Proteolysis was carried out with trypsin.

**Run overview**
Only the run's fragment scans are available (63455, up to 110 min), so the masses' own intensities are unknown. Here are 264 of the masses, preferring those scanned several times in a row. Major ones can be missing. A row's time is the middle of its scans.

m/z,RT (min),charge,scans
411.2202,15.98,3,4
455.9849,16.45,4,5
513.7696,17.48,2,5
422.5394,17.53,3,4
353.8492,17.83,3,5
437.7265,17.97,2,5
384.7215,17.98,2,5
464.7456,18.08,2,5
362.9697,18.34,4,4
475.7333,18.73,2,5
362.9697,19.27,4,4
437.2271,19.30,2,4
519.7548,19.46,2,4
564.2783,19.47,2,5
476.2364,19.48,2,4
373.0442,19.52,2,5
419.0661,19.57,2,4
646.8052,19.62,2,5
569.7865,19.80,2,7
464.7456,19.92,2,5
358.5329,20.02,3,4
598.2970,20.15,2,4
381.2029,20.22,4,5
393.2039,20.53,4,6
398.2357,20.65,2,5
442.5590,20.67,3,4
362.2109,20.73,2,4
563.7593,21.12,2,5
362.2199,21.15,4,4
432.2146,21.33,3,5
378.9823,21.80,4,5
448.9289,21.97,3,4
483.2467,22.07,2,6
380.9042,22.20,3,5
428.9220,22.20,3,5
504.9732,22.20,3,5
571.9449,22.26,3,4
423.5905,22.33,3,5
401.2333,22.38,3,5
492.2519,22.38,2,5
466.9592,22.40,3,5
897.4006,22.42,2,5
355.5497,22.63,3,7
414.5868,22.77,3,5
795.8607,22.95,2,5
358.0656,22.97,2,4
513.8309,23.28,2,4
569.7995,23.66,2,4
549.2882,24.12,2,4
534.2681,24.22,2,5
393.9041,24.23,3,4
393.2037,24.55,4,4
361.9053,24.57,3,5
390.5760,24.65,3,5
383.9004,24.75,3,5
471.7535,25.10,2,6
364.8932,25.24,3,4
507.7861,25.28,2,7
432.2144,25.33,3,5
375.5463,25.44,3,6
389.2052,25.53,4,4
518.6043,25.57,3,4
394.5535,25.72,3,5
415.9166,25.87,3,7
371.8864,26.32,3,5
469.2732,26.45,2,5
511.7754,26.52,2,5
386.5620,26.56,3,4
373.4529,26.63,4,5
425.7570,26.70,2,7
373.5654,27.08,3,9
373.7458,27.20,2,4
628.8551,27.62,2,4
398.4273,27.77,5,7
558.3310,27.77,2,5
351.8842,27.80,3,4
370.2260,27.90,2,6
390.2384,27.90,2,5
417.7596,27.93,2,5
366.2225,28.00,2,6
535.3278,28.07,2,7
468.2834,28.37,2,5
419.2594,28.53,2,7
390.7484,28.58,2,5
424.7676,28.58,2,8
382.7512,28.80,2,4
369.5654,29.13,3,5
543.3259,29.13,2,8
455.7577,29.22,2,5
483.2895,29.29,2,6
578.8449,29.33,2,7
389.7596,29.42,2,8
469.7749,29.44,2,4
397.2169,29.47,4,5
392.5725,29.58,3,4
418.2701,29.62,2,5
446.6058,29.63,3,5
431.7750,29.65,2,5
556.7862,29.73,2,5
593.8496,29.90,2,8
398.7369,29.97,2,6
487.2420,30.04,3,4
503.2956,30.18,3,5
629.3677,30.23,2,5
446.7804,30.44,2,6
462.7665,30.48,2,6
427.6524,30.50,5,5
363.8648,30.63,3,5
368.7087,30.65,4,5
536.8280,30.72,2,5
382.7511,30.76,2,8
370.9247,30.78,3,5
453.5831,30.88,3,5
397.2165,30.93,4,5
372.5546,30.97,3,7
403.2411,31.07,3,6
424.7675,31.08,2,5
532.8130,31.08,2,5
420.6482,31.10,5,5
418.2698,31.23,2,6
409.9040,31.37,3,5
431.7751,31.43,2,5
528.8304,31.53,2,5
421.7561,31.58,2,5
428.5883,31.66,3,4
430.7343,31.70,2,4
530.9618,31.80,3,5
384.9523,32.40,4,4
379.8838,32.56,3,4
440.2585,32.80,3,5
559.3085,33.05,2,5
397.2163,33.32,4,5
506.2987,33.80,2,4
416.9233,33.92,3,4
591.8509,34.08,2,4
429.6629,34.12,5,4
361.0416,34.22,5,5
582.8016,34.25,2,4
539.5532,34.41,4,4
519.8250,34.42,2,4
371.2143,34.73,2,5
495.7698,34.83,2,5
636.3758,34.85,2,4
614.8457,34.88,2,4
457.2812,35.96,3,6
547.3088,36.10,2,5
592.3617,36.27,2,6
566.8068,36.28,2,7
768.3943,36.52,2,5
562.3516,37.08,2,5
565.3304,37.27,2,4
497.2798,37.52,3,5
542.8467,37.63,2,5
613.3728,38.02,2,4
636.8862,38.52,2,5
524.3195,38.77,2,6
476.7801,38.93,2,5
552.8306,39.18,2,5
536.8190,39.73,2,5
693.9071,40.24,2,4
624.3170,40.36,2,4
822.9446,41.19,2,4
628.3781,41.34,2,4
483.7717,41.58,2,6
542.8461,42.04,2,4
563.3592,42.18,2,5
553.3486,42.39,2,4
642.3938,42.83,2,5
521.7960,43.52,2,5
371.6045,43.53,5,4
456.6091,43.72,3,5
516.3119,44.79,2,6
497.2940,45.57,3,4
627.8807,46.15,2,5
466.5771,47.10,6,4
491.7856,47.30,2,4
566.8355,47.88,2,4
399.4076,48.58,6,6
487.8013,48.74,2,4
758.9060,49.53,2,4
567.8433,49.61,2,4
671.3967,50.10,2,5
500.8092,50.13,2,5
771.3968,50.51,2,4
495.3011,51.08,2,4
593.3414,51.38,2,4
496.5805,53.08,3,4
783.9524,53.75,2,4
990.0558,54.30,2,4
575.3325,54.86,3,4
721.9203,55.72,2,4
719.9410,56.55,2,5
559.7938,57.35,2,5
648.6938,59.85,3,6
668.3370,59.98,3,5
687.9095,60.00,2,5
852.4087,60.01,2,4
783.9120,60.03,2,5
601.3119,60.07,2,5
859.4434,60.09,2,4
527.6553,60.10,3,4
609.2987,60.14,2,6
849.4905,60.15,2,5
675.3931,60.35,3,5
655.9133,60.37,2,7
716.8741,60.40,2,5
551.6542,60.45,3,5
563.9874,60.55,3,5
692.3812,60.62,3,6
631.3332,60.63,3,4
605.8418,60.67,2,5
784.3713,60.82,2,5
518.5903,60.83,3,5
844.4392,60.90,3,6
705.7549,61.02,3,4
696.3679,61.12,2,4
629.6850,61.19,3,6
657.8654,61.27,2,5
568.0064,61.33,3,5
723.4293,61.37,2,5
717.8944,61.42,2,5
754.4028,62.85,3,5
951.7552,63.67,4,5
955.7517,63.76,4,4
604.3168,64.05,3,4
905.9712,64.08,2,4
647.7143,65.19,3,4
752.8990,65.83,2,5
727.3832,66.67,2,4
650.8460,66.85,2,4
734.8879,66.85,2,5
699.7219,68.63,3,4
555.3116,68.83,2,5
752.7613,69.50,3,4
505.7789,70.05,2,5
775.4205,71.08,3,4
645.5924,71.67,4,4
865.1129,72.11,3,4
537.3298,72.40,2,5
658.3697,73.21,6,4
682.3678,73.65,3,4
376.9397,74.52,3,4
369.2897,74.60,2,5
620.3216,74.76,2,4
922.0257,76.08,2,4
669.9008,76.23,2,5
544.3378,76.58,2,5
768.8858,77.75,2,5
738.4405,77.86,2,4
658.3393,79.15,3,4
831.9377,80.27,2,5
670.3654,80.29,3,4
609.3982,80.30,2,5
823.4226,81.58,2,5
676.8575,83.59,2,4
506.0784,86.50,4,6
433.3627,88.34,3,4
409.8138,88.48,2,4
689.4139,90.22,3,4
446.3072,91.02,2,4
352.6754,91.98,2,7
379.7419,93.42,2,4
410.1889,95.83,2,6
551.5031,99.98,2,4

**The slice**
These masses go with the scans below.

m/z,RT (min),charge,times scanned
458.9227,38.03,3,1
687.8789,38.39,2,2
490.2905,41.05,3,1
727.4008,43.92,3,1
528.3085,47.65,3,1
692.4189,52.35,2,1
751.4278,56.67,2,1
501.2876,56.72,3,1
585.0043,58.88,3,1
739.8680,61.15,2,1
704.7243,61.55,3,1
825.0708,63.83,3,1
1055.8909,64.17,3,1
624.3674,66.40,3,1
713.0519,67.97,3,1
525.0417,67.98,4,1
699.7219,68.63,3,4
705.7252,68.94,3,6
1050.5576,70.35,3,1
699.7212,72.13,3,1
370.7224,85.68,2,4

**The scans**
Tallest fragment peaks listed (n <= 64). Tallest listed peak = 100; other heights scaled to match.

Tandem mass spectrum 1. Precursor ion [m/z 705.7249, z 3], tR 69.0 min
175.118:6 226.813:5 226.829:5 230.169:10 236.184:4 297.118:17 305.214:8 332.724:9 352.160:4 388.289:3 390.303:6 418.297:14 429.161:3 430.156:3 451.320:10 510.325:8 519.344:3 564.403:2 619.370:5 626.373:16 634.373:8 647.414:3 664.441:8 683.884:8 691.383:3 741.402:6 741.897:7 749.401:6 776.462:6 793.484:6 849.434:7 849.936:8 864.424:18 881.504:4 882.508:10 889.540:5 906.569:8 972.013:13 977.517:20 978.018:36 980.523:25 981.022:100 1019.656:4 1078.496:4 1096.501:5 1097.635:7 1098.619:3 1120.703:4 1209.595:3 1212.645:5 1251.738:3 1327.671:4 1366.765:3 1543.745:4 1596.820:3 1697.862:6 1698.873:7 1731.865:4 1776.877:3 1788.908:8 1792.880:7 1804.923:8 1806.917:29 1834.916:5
Proposed sequence: (tmtpro)-LTDDDMTIIEGK(tmtpro)R - 0.99
Peaks accounted for: 175.12 [y(1)], 305.21 [cleaved tag], 332.72 [y(3)^2], 390.30 [a(1)], 418.30 [b(1)], 510.33 [y(6)^2], 519.34 [b(2)], 619.37 [internal-EGK(tmtpro)], 626.37 [y(8)^2], 634.37 [b(3)], 647.41 [y(3)-17], 664.44 [y(3)], 683.88 [y(9)^2], 741.40 [y(10)^2], 741.90 [y(10)^2 isotope], 749.40 [b(4)], 776.46 [y(4)-17], 793.48 [y(4)], 849.43 [y(12)^2], 849.94 [y(12)^2 isotope], 864.42 [b(5)], 889.54 [y(5)-17], 906.57 [y(5)], 1019.66 [y(6)], 1078.50 [b(7)-18], 1096.50 [b(7)], 1120.70 [y(7)], 1209.60 [b(8)], 1251.74 [y(8)], 1366.77 [y(9)], 1596.82 [y(11)], 1697.86 [y(12)], 1698.87 [y(12) isotope]

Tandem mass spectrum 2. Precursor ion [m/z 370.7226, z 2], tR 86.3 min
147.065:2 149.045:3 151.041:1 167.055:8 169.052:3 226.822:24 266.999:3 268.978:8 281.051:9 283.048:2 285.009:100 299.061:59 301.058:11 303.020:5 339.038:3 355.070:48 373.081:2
Proposed sequence: none found

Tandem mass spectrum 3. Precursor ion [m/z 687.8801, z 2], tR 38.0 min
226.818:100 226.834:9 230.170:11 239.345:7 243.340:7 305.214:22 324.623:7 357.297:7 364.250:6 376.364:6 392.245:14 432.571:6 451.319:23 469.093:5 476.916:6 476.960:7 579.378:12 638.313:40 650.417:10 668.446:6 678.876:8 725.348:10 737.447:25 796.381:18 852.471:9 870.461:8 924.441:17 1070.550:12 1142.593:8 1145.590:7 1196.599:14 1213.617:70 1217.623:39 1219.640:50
Proposed sequence: (tmtpro)-SMDSAQK(tmtpro) - 0.99
Peaks accounted for: 305.21 [cleaved tag], 364.25 [a(1)], 392.25 [b(1)], 451.32 [y(1)], 579.38 [y(2)], 638.31 [b(3)], 650.42 [y(3)], 678.88 [parent-18^2], 725.35 [b(4)], 737.45 [y(4)], 796.38 [b(5)], 852.47 [y(5)], 924.44 [b(6)]

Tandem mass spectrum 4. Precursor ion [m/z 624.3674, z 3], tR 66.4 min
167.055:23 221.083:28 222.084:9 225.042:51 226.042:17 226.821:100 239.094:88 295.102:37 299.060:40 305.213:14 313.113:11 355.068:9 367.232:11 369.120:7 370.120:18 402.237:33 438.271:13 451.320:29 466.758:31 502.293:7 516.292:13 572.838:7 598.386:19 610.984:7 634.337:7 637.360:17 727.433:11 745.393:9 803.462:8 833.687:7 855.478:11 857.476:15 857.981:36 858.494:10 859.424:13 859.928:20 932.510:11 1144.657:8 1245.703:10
Proposed sequence: (tmtpro)-RAGVDEVIEFK(tmtpro) - 0.99
Peaks accounted for: 305.21 [cleaved tag], 402.24 [b(5)^2], 451.32 [y(1)], 466.76 [b(6)^2], 516.29 [b(7)^2], 572.84 [b(8)^2], 598.39 [y(2)], 637.36 [b(9)^2], 727.43 [y(3)], 803.46 [b(5)], 932.51 [b(6)], 1144.66 [b(8)]

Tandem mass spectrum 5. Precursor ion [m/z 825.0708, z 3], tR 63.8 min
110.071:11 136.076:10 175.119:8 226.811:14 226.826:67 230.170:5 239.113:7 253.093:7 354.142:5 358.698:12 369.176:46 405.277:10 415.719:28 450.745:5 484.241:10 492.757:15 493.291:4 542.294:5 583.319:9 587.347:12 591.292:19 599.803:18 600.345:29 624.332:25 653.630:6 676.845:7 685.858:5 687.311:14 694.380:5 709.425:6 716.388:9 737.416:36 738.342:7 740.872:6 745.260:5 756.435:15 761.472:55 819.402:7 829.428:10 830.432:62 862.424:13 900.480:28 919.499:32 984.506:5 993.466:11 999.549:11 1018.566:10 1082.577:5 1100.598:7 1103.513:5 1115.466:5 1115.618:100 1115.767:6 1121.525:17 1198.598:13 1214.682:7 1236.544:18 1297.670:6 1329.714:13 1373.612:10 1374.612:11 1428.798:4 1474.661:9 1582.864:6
Proposed sequence: (tmtpro)-STMIYVTHDQMEATTLGDR - 0.99
Peaks accounted for: 110.07 [imm(H)], 136.08 [imm(Y)], 175.12 [y(1)], 354.14 [internal-THD], 493.29 [b(2)], 624.33 [b(3)], 676.85 [b(9)^2], 687.31 [y(12)^2], 709.43 [a(4)], 737.42 [b(4)], 740.87 [b(10)^2], 819.40 [parent-17^3], 862.42 [y(8)], 900.48 [b(5)], 993.47 [y(9)], 999.55 [b(6)], 1082.58 [b(7)-18], 1100.60 [b(7)], 1103.51 [y(10)-18], 1121.53 [y(10)], 1236.54 [y(11)], 1373.61 [y(12)], 1374.61 [y(12) isotope], 1474.66 [y(13)]

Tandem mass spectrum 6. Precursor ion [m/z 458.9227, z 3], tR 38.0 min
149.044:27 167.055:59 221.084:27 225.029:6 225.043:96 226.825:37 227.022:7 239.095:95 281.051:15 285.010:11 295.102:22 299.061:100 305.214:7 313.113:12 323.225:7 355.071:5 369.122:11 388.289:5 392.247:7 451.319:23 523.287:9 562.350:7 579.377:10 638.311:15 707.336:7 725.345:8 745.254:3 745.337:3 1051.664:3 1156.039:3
The same neutral mass as scan 3, in a different charge state and at about the same time. Shared peaks include that scan's b(1), b(3), b(4), y(1) and y(2).
Proposed sequence: (tmtpro)-SMDSAQK(tmtpro) - 0.90
Peaks accounted for: 305.21 [cleaved tag], 392.25 [b(1)], 451.32 [y(1)], 523.29 [b(2)], 562.35 [y(2)-17], 579.38 [y(2)], 638.31 [b(3)], 707.34 [b(4)-18], 725.35 [b(4)]

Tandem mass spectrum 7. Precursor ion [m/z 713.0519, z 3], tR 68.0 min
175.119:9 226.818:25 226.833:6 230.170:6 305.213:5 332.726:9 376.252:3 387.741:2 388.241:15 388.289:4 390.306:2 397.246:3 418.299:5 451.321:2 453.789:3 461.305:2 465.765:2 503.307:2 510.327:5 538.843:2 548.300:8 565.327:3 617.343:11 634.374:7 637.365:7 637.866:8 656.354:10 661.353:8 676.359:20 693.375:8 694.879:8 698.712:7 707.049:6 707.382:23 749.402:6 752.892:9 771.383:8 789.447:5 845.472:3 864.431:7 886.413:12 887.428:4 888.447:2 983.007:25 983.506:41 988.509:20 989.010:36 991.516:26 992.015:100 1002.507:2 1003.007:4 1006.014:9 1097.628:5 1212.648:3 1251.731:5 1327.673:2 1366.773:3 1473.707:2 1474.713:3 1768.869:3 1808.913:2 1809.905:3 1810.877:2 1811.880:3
Against scan 1, the neutral mass is about 21.98 Da heavier. Shared peaks include that scan's b(1), y(1), y(3)^2, y(6)^2, y(8) and y(9). Moved by the same mass: scan 1's b(3) to 656.35, b(4) to 771.38, b(5) to 886.41.
Proposed sequence: (tmtpro)-LTDDDMTIIEGK(tmtpro)R, carrying a sodium ion in place of a proton (+21.982 Da) at an undetermined site - 0.90
Peaks accounted for: 175.12 [y(1)], 305.21 [cleaved tag], 332.73 [y(3)^2], 388.24 [y(4)-18^2], 390.31 [a(1)], 397.25 [y(4)^2], 418.30 [b(1)], 453.79 [y(5)^2], 510.33 [y(6)^2], 656.35 [b(3)], 707.05 [parent-18^3], 707.38 [parent-17^3], 771.38 [b(4)], 886.41 [b(5)], 1251.73 [y(8)], 1366.77 [y(9)], 1473.71 [b(10)], 1474.71 [b(10) isotope]

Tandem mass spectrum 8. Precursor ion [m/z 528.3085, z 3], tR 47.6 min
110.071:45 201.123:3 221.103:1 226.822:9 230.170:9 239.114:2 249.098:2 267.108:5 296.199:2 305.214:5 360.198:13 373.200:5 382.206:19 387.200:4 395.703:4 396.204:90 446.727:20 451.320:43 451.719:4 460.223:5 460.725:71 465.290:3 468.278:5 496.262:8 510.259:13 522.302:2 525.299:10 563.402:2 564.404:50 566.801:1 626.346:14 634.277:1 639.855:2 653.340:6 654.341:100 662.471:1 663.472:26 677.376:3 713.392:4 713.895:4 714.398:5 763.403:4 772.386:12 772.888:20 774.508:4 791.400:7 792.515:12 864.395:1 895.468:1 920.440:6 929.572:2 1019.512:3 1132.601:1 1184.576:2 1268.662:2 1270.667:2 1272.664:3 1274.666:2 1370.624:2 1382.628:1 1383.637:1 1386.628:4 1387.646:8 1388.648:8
Proposed sequence: (tmtpro)-YGEHEVLK(tmtpro) - 0.99
Peaks accounted for: 110.07 [imm(H)], 239.11 [internal-EH-28], 249.10 [internal-EH-18], 267.11 [internal-EH], 305.21 [cleaved tag], 387.20 [b(4)-18^2], 396.20 [b(4)^2], 451.32 [y(1)], 451.72 [b(5)-18^2], 460.73 [b(5)^2], 465.29 [y(5)^2], 468.28 [b(1)], 510.26 [b(6)^2], 522.30 [parent-18^3], 525.30 [b(2)], 564.40 [y(2)], 566.80 [b(7)^2], 626.35 [a(3)], 654.34 [b(3)], 663.47 [y(3)], 763.40 [a(4)], 774.51 [y(4)-18], 791.40 [b(4)], 792.52 [y(4)], 920.44 [b(5)], 929.57 [y(5)], 1019.51 [b(6)], 1132.60 [b(7)]

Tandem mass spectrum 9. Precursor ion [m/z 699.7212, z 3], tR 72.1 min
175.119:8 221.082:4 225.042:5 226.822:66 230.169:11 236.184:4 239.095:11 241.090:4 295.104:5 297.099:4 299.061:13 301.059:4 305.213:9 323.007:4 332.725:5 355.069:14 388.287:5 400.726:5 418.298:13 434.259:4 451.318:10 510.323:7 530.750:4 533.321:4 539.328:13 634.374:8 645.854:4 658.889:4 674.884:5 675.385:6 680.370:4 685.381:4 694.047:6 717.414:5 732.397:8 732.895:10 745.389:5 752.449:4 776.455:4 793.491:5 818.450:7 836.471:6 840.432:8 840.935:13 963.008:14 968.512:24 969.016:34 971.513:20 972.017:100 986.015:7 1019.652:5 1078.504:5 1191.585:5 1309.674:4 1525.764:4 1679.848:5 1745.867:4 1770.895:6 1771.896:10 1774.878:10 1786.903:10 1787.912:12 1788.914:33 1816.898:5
Proposed sequence: (tmtpro)-LTDDD(-h2o)MTIIEGK(tmtpro)R - 0.20 or (tmtpro)-LTDDDMT(-h2o)IIEGK(tmtpro)R - 0.15 or another sequence or form - 0.65
Positional isomers that this scan does not fully resolve.
Fragments explained for the first candidate: 175.12 [y(1)], 305.21 [cleaved tag], 332.73 [y(3)^2], 418.30 [b(1)], 510.32 [y(6)^2], 634.37 [b(3)], 674.88 [y(9)^2], 675.39 [y(9)^2 isotope], 694.05 [parent-17^3], 732.40 [y(10)^2], 732.90 [y(10)^2 isotope], 776.46 [y(4)-17], 793.49 [y(4)], 840.43 [y(12)^2], 840.94 [y(12)^2 isotope], 1019.65 [y(6)], 1078.50 [b(7)], 1191.59 [b(8)], 1679.85 [y(12)]

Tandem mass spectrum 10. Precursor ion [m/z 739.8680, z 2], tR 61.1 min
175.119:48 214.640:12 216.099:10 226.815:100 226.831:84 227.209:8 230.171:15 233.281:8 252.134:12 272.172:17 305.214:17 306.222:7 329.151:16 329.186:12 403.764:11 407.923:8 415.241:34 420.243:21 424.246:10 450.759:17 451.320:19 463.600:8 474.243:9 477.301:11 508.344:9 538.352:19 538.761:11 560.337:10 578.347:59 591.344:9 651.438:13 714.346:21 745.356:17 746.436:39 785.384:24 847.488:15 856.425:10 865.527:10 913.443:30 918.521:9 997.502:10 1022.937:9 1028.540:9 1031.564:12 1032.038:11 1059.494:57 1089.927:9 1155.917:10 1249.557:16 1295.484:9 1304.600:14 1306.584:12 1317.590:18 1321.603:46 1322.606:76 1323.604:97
Proposed sequence: (tmtpro)-DYMAAGLYDR - 0.99
Peaks accounted for: 175.12 [y(1)], 305.21 [cleaved tag], 420.24 [b(1)], 714.35 [b(3)], 785.38 [b(4)], 856.43 [b(5)], 913.44 [b(6)], 1059.49 [y(9)]

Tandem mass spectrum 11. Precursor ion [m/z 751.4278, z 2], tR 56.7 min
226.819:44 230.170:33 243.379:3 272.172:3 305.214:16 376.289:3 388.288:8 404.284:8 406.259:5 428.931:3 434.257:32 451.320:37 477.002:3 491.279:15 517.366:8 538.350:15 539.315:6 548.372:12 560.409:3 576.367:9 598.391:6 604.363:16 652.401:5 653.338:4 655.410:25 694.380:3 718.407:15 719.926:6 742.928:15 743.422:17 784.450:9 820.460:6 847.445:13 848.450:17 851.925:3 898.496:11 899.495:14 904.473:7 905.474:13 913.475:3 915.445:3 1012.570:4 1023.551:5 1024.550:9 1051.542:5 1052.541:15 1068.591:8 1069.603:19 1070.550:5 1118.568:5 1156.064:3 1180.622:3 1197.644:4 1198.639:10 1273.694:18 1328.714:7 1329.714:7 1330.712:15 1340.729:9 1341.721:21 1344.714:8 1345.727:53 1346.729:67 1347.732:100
Proposed sequence: (tmtpro)-EGLNEGFK(tmtpro) - 0.99
Peaks accounted for: 305.21 [cleaved tag], 406.26 [a(1)], 434.26 [b(1)], 451.32 [y(1)], 491.28 [b(2)], 576.37 [a(3)], 598.39 [y(2)], 604.36 [b(3)], 655.41 [y(3)], 718.41 [b(4)], 784.45 [y(4)], 847.45 [b(5)], 898.50 [y(5)], 904.47 [b(6)], 1023.55 [a(7)], 1051.54 [b(7)], 1068.59 [y(7)]

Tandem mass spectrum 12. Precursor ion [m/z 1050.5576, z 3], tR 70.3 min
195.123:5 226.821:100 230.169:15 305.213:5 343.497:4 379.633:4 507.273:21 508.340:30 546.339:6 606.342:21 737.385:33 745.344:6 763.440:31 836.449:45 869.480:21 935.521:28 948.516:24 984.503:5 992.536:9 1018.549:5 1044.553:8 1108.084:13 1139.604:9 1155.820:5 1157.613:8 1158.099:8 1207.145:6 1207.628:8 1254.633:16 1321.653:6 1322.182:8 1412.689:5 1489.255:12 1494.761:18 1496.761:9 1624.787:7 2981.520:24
Proposed sequence: (tmtpro)-SDVMVVGFDGTPDGEK(tmtpro)AVNDGK(tmtpro) - 0.99
Peaks accounted for: 305.21 [cleaved tag], 507.27 [b(2)], 508.34 [y(2)], 606.34 [b(3)], 737.39 [b(4)], 763.44 [y(9)^2], 836.45 [b(5)], 869.48 [y(11)^2], 935.52 [b(6)], 948.52 [y(13)^2], 992.54 [b(7)], 1044.55 [parent-18^3], 1108.08 [y(16)^2], 1139.60 [b(8)], 1157.61 [b(17)^2], 1207.15 [b(18)^2], 1254.63 [b(9)], 1321.65 [b(20)^2], 1322.18 [y(20)^2], 1412.69 [b(11)], 1624.79 [b(13)]

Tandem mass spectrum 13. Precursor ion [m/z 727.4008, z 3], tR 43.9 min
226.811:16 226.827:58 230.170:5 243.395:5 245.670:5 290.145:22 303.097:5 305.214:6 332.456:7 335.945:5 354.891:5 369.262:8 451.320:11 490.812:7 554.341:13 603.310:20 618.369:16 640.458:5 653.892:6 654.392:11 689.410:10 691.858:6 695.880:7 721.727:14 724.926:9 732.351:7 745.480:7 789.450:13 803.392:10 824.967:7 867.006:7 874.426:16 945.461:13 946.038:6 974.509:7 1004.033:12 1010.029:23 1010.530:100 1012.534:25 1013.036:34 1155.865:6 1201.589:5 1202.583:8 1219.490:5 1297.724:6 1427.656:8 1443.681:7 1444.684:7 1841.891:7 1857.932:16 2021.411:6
Proposed sequence: (tmtpro)-K(tmtpro)NQQQAAAEAIEDR - 0.99
Peaks accounted for: 290.15 [y(2)], 305.21 [cleaved tag], 369.26 [b(1)^2], 554.34 [b(4)^2], 603.31 [y(5)], 618.37 [b(5)^2], 653.89 [b(6)^2], 689.41 [b(7)^2], 721.73 [parent-17^3], 724.93 [b(8)^2], 732.35 [y(6)], 789.45 [b(9)^2], 803.39 [y(7)], 824.97 [b(10)^2], 874.43 [y(8)], 945.46 [y(9)], 946.04 [b(12)^2], 1201.59 [y(11)], 1443.68 [y(13)], 1444.68 [y(13) isotope]

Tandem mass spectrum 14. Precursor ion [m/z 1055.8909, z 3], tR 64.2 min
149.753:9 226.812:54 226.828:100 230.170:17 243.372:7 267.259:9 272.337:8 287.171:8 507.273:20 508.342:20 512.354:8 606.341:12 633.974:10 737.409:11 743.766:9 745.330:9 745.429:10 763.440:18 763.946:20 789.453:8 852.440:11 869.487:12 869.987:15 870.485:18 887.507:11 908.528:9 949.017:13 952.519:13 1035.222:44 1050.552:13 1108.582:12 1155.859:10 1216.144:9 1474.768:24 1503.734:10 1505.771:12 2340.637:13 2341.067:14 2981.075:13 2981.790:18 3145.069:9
Against scan 12, this peptide measures about 16.00 Da heavier. Recurring here: that scan's b(2), b(3), y(2), y(9)^2 and y(11)^2. Shifted by that mass: that scan's b(5) to 852.44.
Proposed sequence: (tmtpro)-SDVM(ox)VVGFDGTPDGEK(tmtpro)AVNDGK(tmtpro) - 0.90
Peaks accounted for: 507.27 [b(2)], 508.34 [y(2)], 606.34 [b(3)], 737.41 [y(4)], 763.44 [y(9)^2], 763.95 [y(9)^2 isotope], 852.44 [b(5)], 869.49 [y(11)^2], 869.99 [y(11)^2 isotope], 870.49 [y(11)^2 2nd isotope]

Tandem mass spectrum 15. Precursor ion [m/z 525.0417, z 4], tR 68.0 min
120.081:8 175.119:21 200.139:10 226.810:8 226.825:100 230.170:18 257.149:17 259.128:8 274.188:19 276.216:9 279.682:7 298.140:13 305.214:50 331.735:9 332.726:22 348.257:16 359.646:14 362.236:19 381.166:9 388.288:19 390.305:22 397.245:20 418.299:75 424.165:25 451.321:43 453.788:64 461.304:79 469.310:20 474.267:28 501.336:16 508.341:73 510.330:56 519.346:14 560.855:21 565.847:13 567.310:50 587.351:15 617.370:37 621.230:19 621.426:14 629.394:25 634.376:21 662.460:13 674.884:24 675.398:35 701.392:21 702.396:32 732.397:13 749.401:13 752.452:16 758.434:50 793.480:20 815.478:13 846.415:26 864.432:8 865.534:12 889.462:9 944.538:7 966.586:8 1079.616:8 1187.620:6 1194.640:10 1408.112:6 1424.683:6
Relative to scan 1, this peptide measures about 18.02 Da lighter. Recurring here: that scan's b(1), b(2), b(3), b(4), y(1), y(3)^2, y(4) and y(6)^2. Moved by the same mass, divided by the ion's charge: that scan's b(5) to 846.42, y(9)^2 to 674.88, y(10)^2 to 732.40.
Proposed sequence: (tmtpro)-LTDDD(-h2o)MTIIEGK(tmtpro)R - 0.60 or (tmtpro)-LTDDDMT(-h2o)IIEGK(tmtpro)R - 0.20 or another sequence or form - 0.20
Positional isomers that this scan does not fully resolve.
Fragments explained for the first candidate: 175.12 [y(1)], 305.21 [cleaved tag], 332.73 [y(3)^2], 390.31 [a(1)], 397.25 [y(4)^2], 418.30 [b(1)], 453.79 [y(5)^2], 501.34 [b(2)-18], 510.33 [y(6)^2], 519.35 [b(2)], 560.86 [y(7)^2], 617.37 [y(8)-18^2], 634.38 [b(3)], 674.88 [y(9)^2], 732.40 [y(10)^2], 749.40 [b(4)], 793.48 [y(4)], 846.42 [b(5)]

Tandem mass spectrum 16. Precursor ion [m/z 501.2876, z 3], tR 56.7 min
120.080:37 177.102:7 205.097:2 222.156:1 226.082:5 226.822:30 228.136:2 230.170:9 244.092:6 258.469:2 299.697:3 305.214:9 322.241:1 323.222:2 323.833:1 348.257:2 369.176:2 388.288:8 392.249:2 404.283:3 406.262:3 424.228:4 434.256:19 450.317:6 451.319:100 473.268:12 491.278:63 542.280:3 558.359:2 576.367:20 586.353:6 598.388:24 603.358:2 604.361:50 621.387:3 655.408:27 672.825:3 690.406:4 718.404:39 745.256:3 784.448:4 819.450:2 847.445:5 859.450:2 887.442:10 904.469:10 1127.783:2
Same neutral mass as scan 11, in a different charge state and at about the same time. The peaks in common include that scan's b(3), b(4), b(5), b(6), y(1), y(2), y(3) and y(4).
Proposed sequence: (tmtpro)-EGLNEGFK(tmtpro) - 0.99
Peaks accounted for: 120.08 [imm(F)], 177.10 [internal-GF-28], 205.10 [internal-GF], 226.08 [internal-NE-18], 228.14 [internal-LN], 244.09 [internal-NE], 299.70 [y(2)^2], 305.21 [cleaved tag], 406.26 [a(1)], 434.26 [b(1)], 451.32 [y(1)], 473.27 [b(2)-18], 491.28 [b(2)], 576.37 [a(3)], 586.35 [b(3)-18], 598.39 [y(2)], 604.36 [b(3)], 655.41 [y(3)], 690.41 [a(4)], 718.40 [b(4)], 784.45 [y(4)], 819.45 [a(5)], 847.45 [b(5)], 887.44 [b(6)-17], 904.47 [b(6)]

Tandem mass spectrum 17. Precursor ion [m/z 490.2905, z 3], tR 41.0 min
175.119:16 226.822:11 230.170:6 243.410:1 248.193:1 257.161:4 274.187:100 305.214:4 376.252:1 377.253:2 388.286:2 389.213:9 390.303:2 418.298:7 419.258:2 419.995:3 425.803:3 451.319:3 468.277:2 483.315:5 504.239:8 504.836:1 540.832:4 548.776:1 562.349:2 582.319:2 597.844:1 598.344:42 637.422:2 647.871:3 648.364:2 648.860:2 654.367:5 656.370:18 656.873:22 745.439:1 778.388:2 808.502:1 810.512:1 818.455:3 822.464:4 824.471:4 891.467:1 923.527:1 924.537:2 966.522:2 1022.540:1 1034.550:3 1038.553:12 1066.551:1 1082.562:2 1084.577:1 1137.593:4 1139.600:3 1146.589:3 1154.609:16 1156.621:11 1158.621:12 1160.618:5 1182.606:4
Proposed sequence: (tmtpro)-IK(tmtpro)DDDVR - 0.99
Peaks accounted for: 175.12 [y(1)], 257.16 [y(2)-17], 274.19 [y(2)], 305.21 [cleaved tag], 389.21 [y(3)], 390.30 [a(1)], 418.30 [b(1)], 425.80 [b(2)^2], 483.32 [b(3)^2], 504.24 [y(4)], 540.83 [b(4)^2], 598.34 [b(5)^2], 647.87 [b(6)^2], 778.39 [internal-K(tmtpro)DDD], 1034.55 [y(6)-17]

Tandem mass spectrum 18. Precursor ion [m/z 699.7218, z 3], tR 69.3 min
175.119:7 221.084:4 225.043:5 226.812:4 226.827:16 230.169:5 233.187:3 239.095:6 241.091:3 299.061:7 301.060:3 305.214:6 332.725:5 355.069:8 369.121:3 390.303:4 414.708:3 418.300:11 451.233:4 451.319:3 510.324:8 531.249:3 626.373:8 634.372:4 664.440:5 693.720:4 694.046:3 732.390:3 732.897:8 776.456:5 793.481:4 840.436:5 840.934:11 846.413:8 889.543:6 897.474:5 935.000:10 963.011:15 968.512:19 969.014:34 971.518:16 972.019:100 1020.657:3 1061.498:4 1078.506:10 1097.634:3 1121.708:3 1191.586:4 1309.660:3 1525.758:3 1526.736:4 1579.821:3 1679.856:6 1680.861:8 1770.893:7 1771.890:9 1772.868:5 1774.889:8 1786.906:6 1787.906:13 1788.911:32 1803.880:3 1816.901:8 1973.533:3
Proposed sequence: (tmtpro)-LTDD(-h2o)DMTIIEGK(tmtpro)R - 0.45 or (tmtpro)-LTDDD(-h2o)MTIIEGK(tmtpro)R - 0.45
Positional isomers that this scan does not fully resolve.
Fragments explained for the first candidate: 175.12 [y(1)], 305.21 [cleaved tag], 332.73 [y(3)^2], 390.30 [a(1)], 418.30 [b(1)], 510.32 [y(6)^2], 626.37 [y(8)^2], 634.37 [b(3)], 664.44 [y(3)], 693.72 [parent-18^3], 694.05 [parent-17^3], 732.39 [y(10)^2], 776.46 [y(4)-17], 793.48 [y(4)], 840.44 [y(12)^2], 846.41 [b(5)], 889.54 [y(5)-17], 1078.51 [b(7)], 1191.59 [b(8)], 1679.86 [y(12)], 1680.86 [y(12) isotope]

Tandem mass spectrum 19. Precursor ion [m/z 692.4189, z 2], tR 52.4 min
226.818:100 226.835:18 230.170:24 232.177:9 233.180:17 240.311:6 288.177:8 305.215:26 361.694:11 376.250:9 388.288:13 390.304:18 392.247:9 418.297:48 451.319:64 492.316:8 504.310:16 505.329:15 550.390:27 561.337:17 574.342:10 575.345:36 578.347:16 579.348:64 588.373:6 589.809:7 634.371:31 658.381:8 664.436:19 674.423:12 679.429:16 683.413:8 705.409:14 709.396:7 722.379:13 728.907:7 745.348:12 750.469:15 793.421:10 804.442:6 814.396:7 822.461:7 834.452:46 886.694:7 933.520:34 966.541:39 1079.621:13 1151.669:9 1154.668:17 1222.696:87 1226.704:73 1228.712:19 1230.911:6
Proposed sequence: (tmtpro)-ISEAEVK(tmtpro) - 0.99
Peaks accounted for: 305.22 [cleaved tag], 390.30 [a(1)], 418.30 [b(1)], 451.32 [y(1)], 505.33 [b(2)], 550.39 [y(2)], 634.37 [b(3)], 679.43 [y(3)], 683.41 [parent-18^2], 705.41 [b(4)], 750.47 [y(4)], 834.45 [b(5)], 933.52 [b(6)], 966.54 [y(6)]

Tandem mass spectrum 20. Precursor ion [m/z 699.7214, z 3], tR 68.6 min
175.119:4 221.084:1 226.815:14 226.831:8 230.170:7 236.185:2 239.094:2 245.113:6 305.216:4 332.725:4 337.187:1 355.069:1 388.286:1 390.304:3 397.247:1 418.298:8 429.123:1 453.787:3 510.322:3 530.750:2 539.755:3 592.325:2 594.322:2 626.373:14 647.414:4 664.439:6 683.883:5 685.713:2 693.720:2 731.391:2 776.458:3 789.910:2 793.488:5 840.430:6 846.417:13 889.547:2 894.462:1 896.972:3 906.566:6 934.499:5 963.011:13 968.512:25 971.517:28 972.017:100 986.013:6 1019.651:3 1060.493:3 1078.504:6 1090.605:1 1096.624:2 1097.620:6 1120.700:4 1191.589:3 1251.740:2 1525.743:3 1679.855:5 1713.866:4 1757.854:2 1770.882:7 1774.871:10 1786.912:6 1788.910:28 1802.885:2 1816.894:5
Proposed sequence: (tmtpro)-LTD(-h2o)DDMTIIEGK(tmtpro)R - 0.40 or (tmtpro)-LTDD(-h2o)DMTIIEGK(tmtpro)R - 0.40 or (tmtpro)-LT(-h2o)DDDMTIIEGK(tmtpro)R - 0.05
Positional isomers that this scan does not fully resolve.
Fragments explained for the first candidate: 175.12 [y(1)], 305.22 [cleaved tag], 332.73 [y(3)^2], 390.30 [a(1)], 397.25 [y(4)^2], 418.30 [b(1)], 429.12 [internal-TD(-h2o)DD], 453.79 [y(5)^2], 626.37 [y(8)^2], 647.41 [y(3)-17], 664.44 [y(3)], 683.88 [y(9)^2], 693.72 [parent-18^3], 731.39 [b(4)], 776.46 [y(4)-17], 789.91 [y(11)^2], 793.49 [y(4)], 840.43 [y(12)^2], 846.42 [b(5)], 889.55 [y(5)-17], 906.57 [y(5)], 1019.65 [y(6)], 1060.49 [b(7)-18], 1078.50 [b(7)], 1120.70 [y(7)], 1191.59 [b(8)], 1251.74 [y(8)], 1679.86 [y(12)]

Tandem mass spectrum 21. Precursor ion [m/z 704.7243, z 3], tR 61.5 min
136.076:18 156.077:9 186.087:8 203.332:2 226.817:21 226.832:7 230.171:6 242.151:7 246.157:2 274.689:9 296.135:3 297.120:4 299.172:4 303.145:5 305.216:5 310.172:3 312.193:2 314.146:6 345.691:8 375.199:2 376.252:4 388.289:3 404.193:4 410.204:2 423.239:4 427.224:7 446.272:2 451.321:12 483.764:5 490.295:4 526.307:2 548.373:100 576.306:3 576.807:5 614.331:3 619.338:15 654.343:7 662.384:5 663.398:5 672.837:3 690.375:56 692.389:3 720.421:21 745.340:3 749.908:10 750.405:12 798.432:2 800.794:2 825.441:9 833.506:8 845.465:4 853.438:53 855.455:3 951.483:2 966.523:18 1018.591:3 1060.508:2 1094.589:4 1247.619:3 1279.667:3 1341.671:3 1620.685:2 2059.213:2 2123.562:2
Proposed sequence: (tmtpro)-ANEAYLQGQLGN(deam)PK(tmtpro) - 0.99
Peaks accounted for: 136.08 [imm(Y)], 186.09 [internal-QG], 242.15 [internal-LQ], 274.69 [y(2)^2], 299.17 [internal-LQG], 305.22 [cleaved tag], 314.15 [internal-QGQ], 376.25 [b(1)], 451.32 [y(1)], 490.30 [b(2)], 548.37 [y(2)], 619.34 [b(3)], 662.38 [a(4)], 663.40 [y(3)], 690.38 [b(4)], 720.42 [y(4)], 825.44 [a(5)], 833.51 [y(5)], 853.44 [b(5)], 966.52 [b(6)], 1018.59 [y(7)], 1094.59 [b(7)], 1279.67 [b(9)]

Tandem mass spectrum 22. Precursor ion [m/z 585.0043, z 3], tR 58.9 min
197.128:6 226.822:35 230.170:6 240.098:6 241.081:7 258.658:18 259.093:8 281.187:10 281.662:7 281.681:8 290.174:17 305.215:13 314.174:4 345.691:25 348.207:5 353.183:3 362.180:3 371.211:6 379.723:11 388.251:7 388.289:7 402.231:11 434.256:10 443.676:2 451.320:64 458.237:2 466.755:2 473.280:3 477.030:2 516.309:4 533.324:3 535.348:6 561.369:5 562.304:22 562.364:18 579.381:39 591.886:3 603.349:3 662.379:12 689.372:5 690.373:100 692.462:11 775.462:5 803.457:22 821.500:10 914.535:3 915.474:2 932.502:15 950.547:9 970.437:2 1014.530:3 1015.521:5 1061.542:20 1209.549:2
Proposed sequence: (tmtpro)-ALDEQAEIQK(tmtpro) - 0.85 or another sequence or form - 0.15
Peaks accounted for: 281.68 [y(2)-17^2], 305.22 [cleaved tag], 451.32 [y(1)], 561.37 [y(2)-18], 579.38 [y(2)], 692.46 [y(3)], 821.50 [y(4)], 915.47 [b(6)-17], 932.50 [b(6)], 1061.54 [b(7)]

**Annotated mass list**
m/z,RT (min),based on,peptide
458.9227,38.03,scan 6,(tmtpro)-SMDSAQK(tmtpro)
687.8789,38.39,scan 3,(tmtpro)-SMDSAQK(tmtpro)
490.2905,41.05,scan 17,(tmtpro)-IK(tmtpro)DDDVR
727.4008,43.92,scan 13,(tmtpro)-K(tmtpro)NQQQAAAEAIEDR
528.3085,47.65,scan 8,(tmtpro)-YGEHEVLK(tmtpro)
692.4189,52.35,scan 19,(tmtpro)-ISEAEVK(tmtpro)
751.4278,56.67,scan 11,(tmtpro)-EGLNEGFK(tmtpro)
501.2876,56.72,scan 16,(tmtpro)-EGLNEGFK(tmtpro)
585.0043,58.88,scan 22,(tmtpro)-ALDEQAEIQK(tmtpro)
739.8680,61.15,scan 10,(tmtpro)-DYMAAGLYDR
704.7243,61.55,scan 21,(tmtpro)-ANEAYLQGQLGN(deam)PK(tmtpro)
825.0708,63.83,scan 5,(tmtpro)-STMIYVTHDQMEATTLGDR
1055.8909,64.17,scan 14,(tmtpro)-SDVM(ox)VVGFDGTPDGEK(tmtpro)AVNDGK(tmtpro)
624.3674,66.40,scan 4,(tmtpro)-RAGVDEVIEFK(tmtpro)
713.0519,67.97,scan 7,"(tmtpro)-LTDDDMTIIEGK(tmtpro)R, carrying a sodium ion in place of a proton (+21.982 Da) at an undetermined site"
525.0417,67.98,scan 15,(tmtpro)-LTDDD(-h2o)MTIIEGK(tmtpro)R (uncertain)
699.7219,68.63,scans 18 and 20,(tmtpro)-LTDD(-h2o)DMTIIEGK(tmtpro)R (site uncertain)
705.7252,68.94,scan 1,(tmtpro)-LTDDDMTIIEGK(tmtpro)R
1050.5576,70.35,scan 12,(tmtpro)-SDVMVVGFDGTPDGEK(tmtpro)AVNDGK(tmtpro)
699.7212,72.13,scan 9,(tmtpro)-LTDDD(-h2o)MTIIEGK(tmtpro)R (only a guess)
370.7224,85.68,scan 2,unknown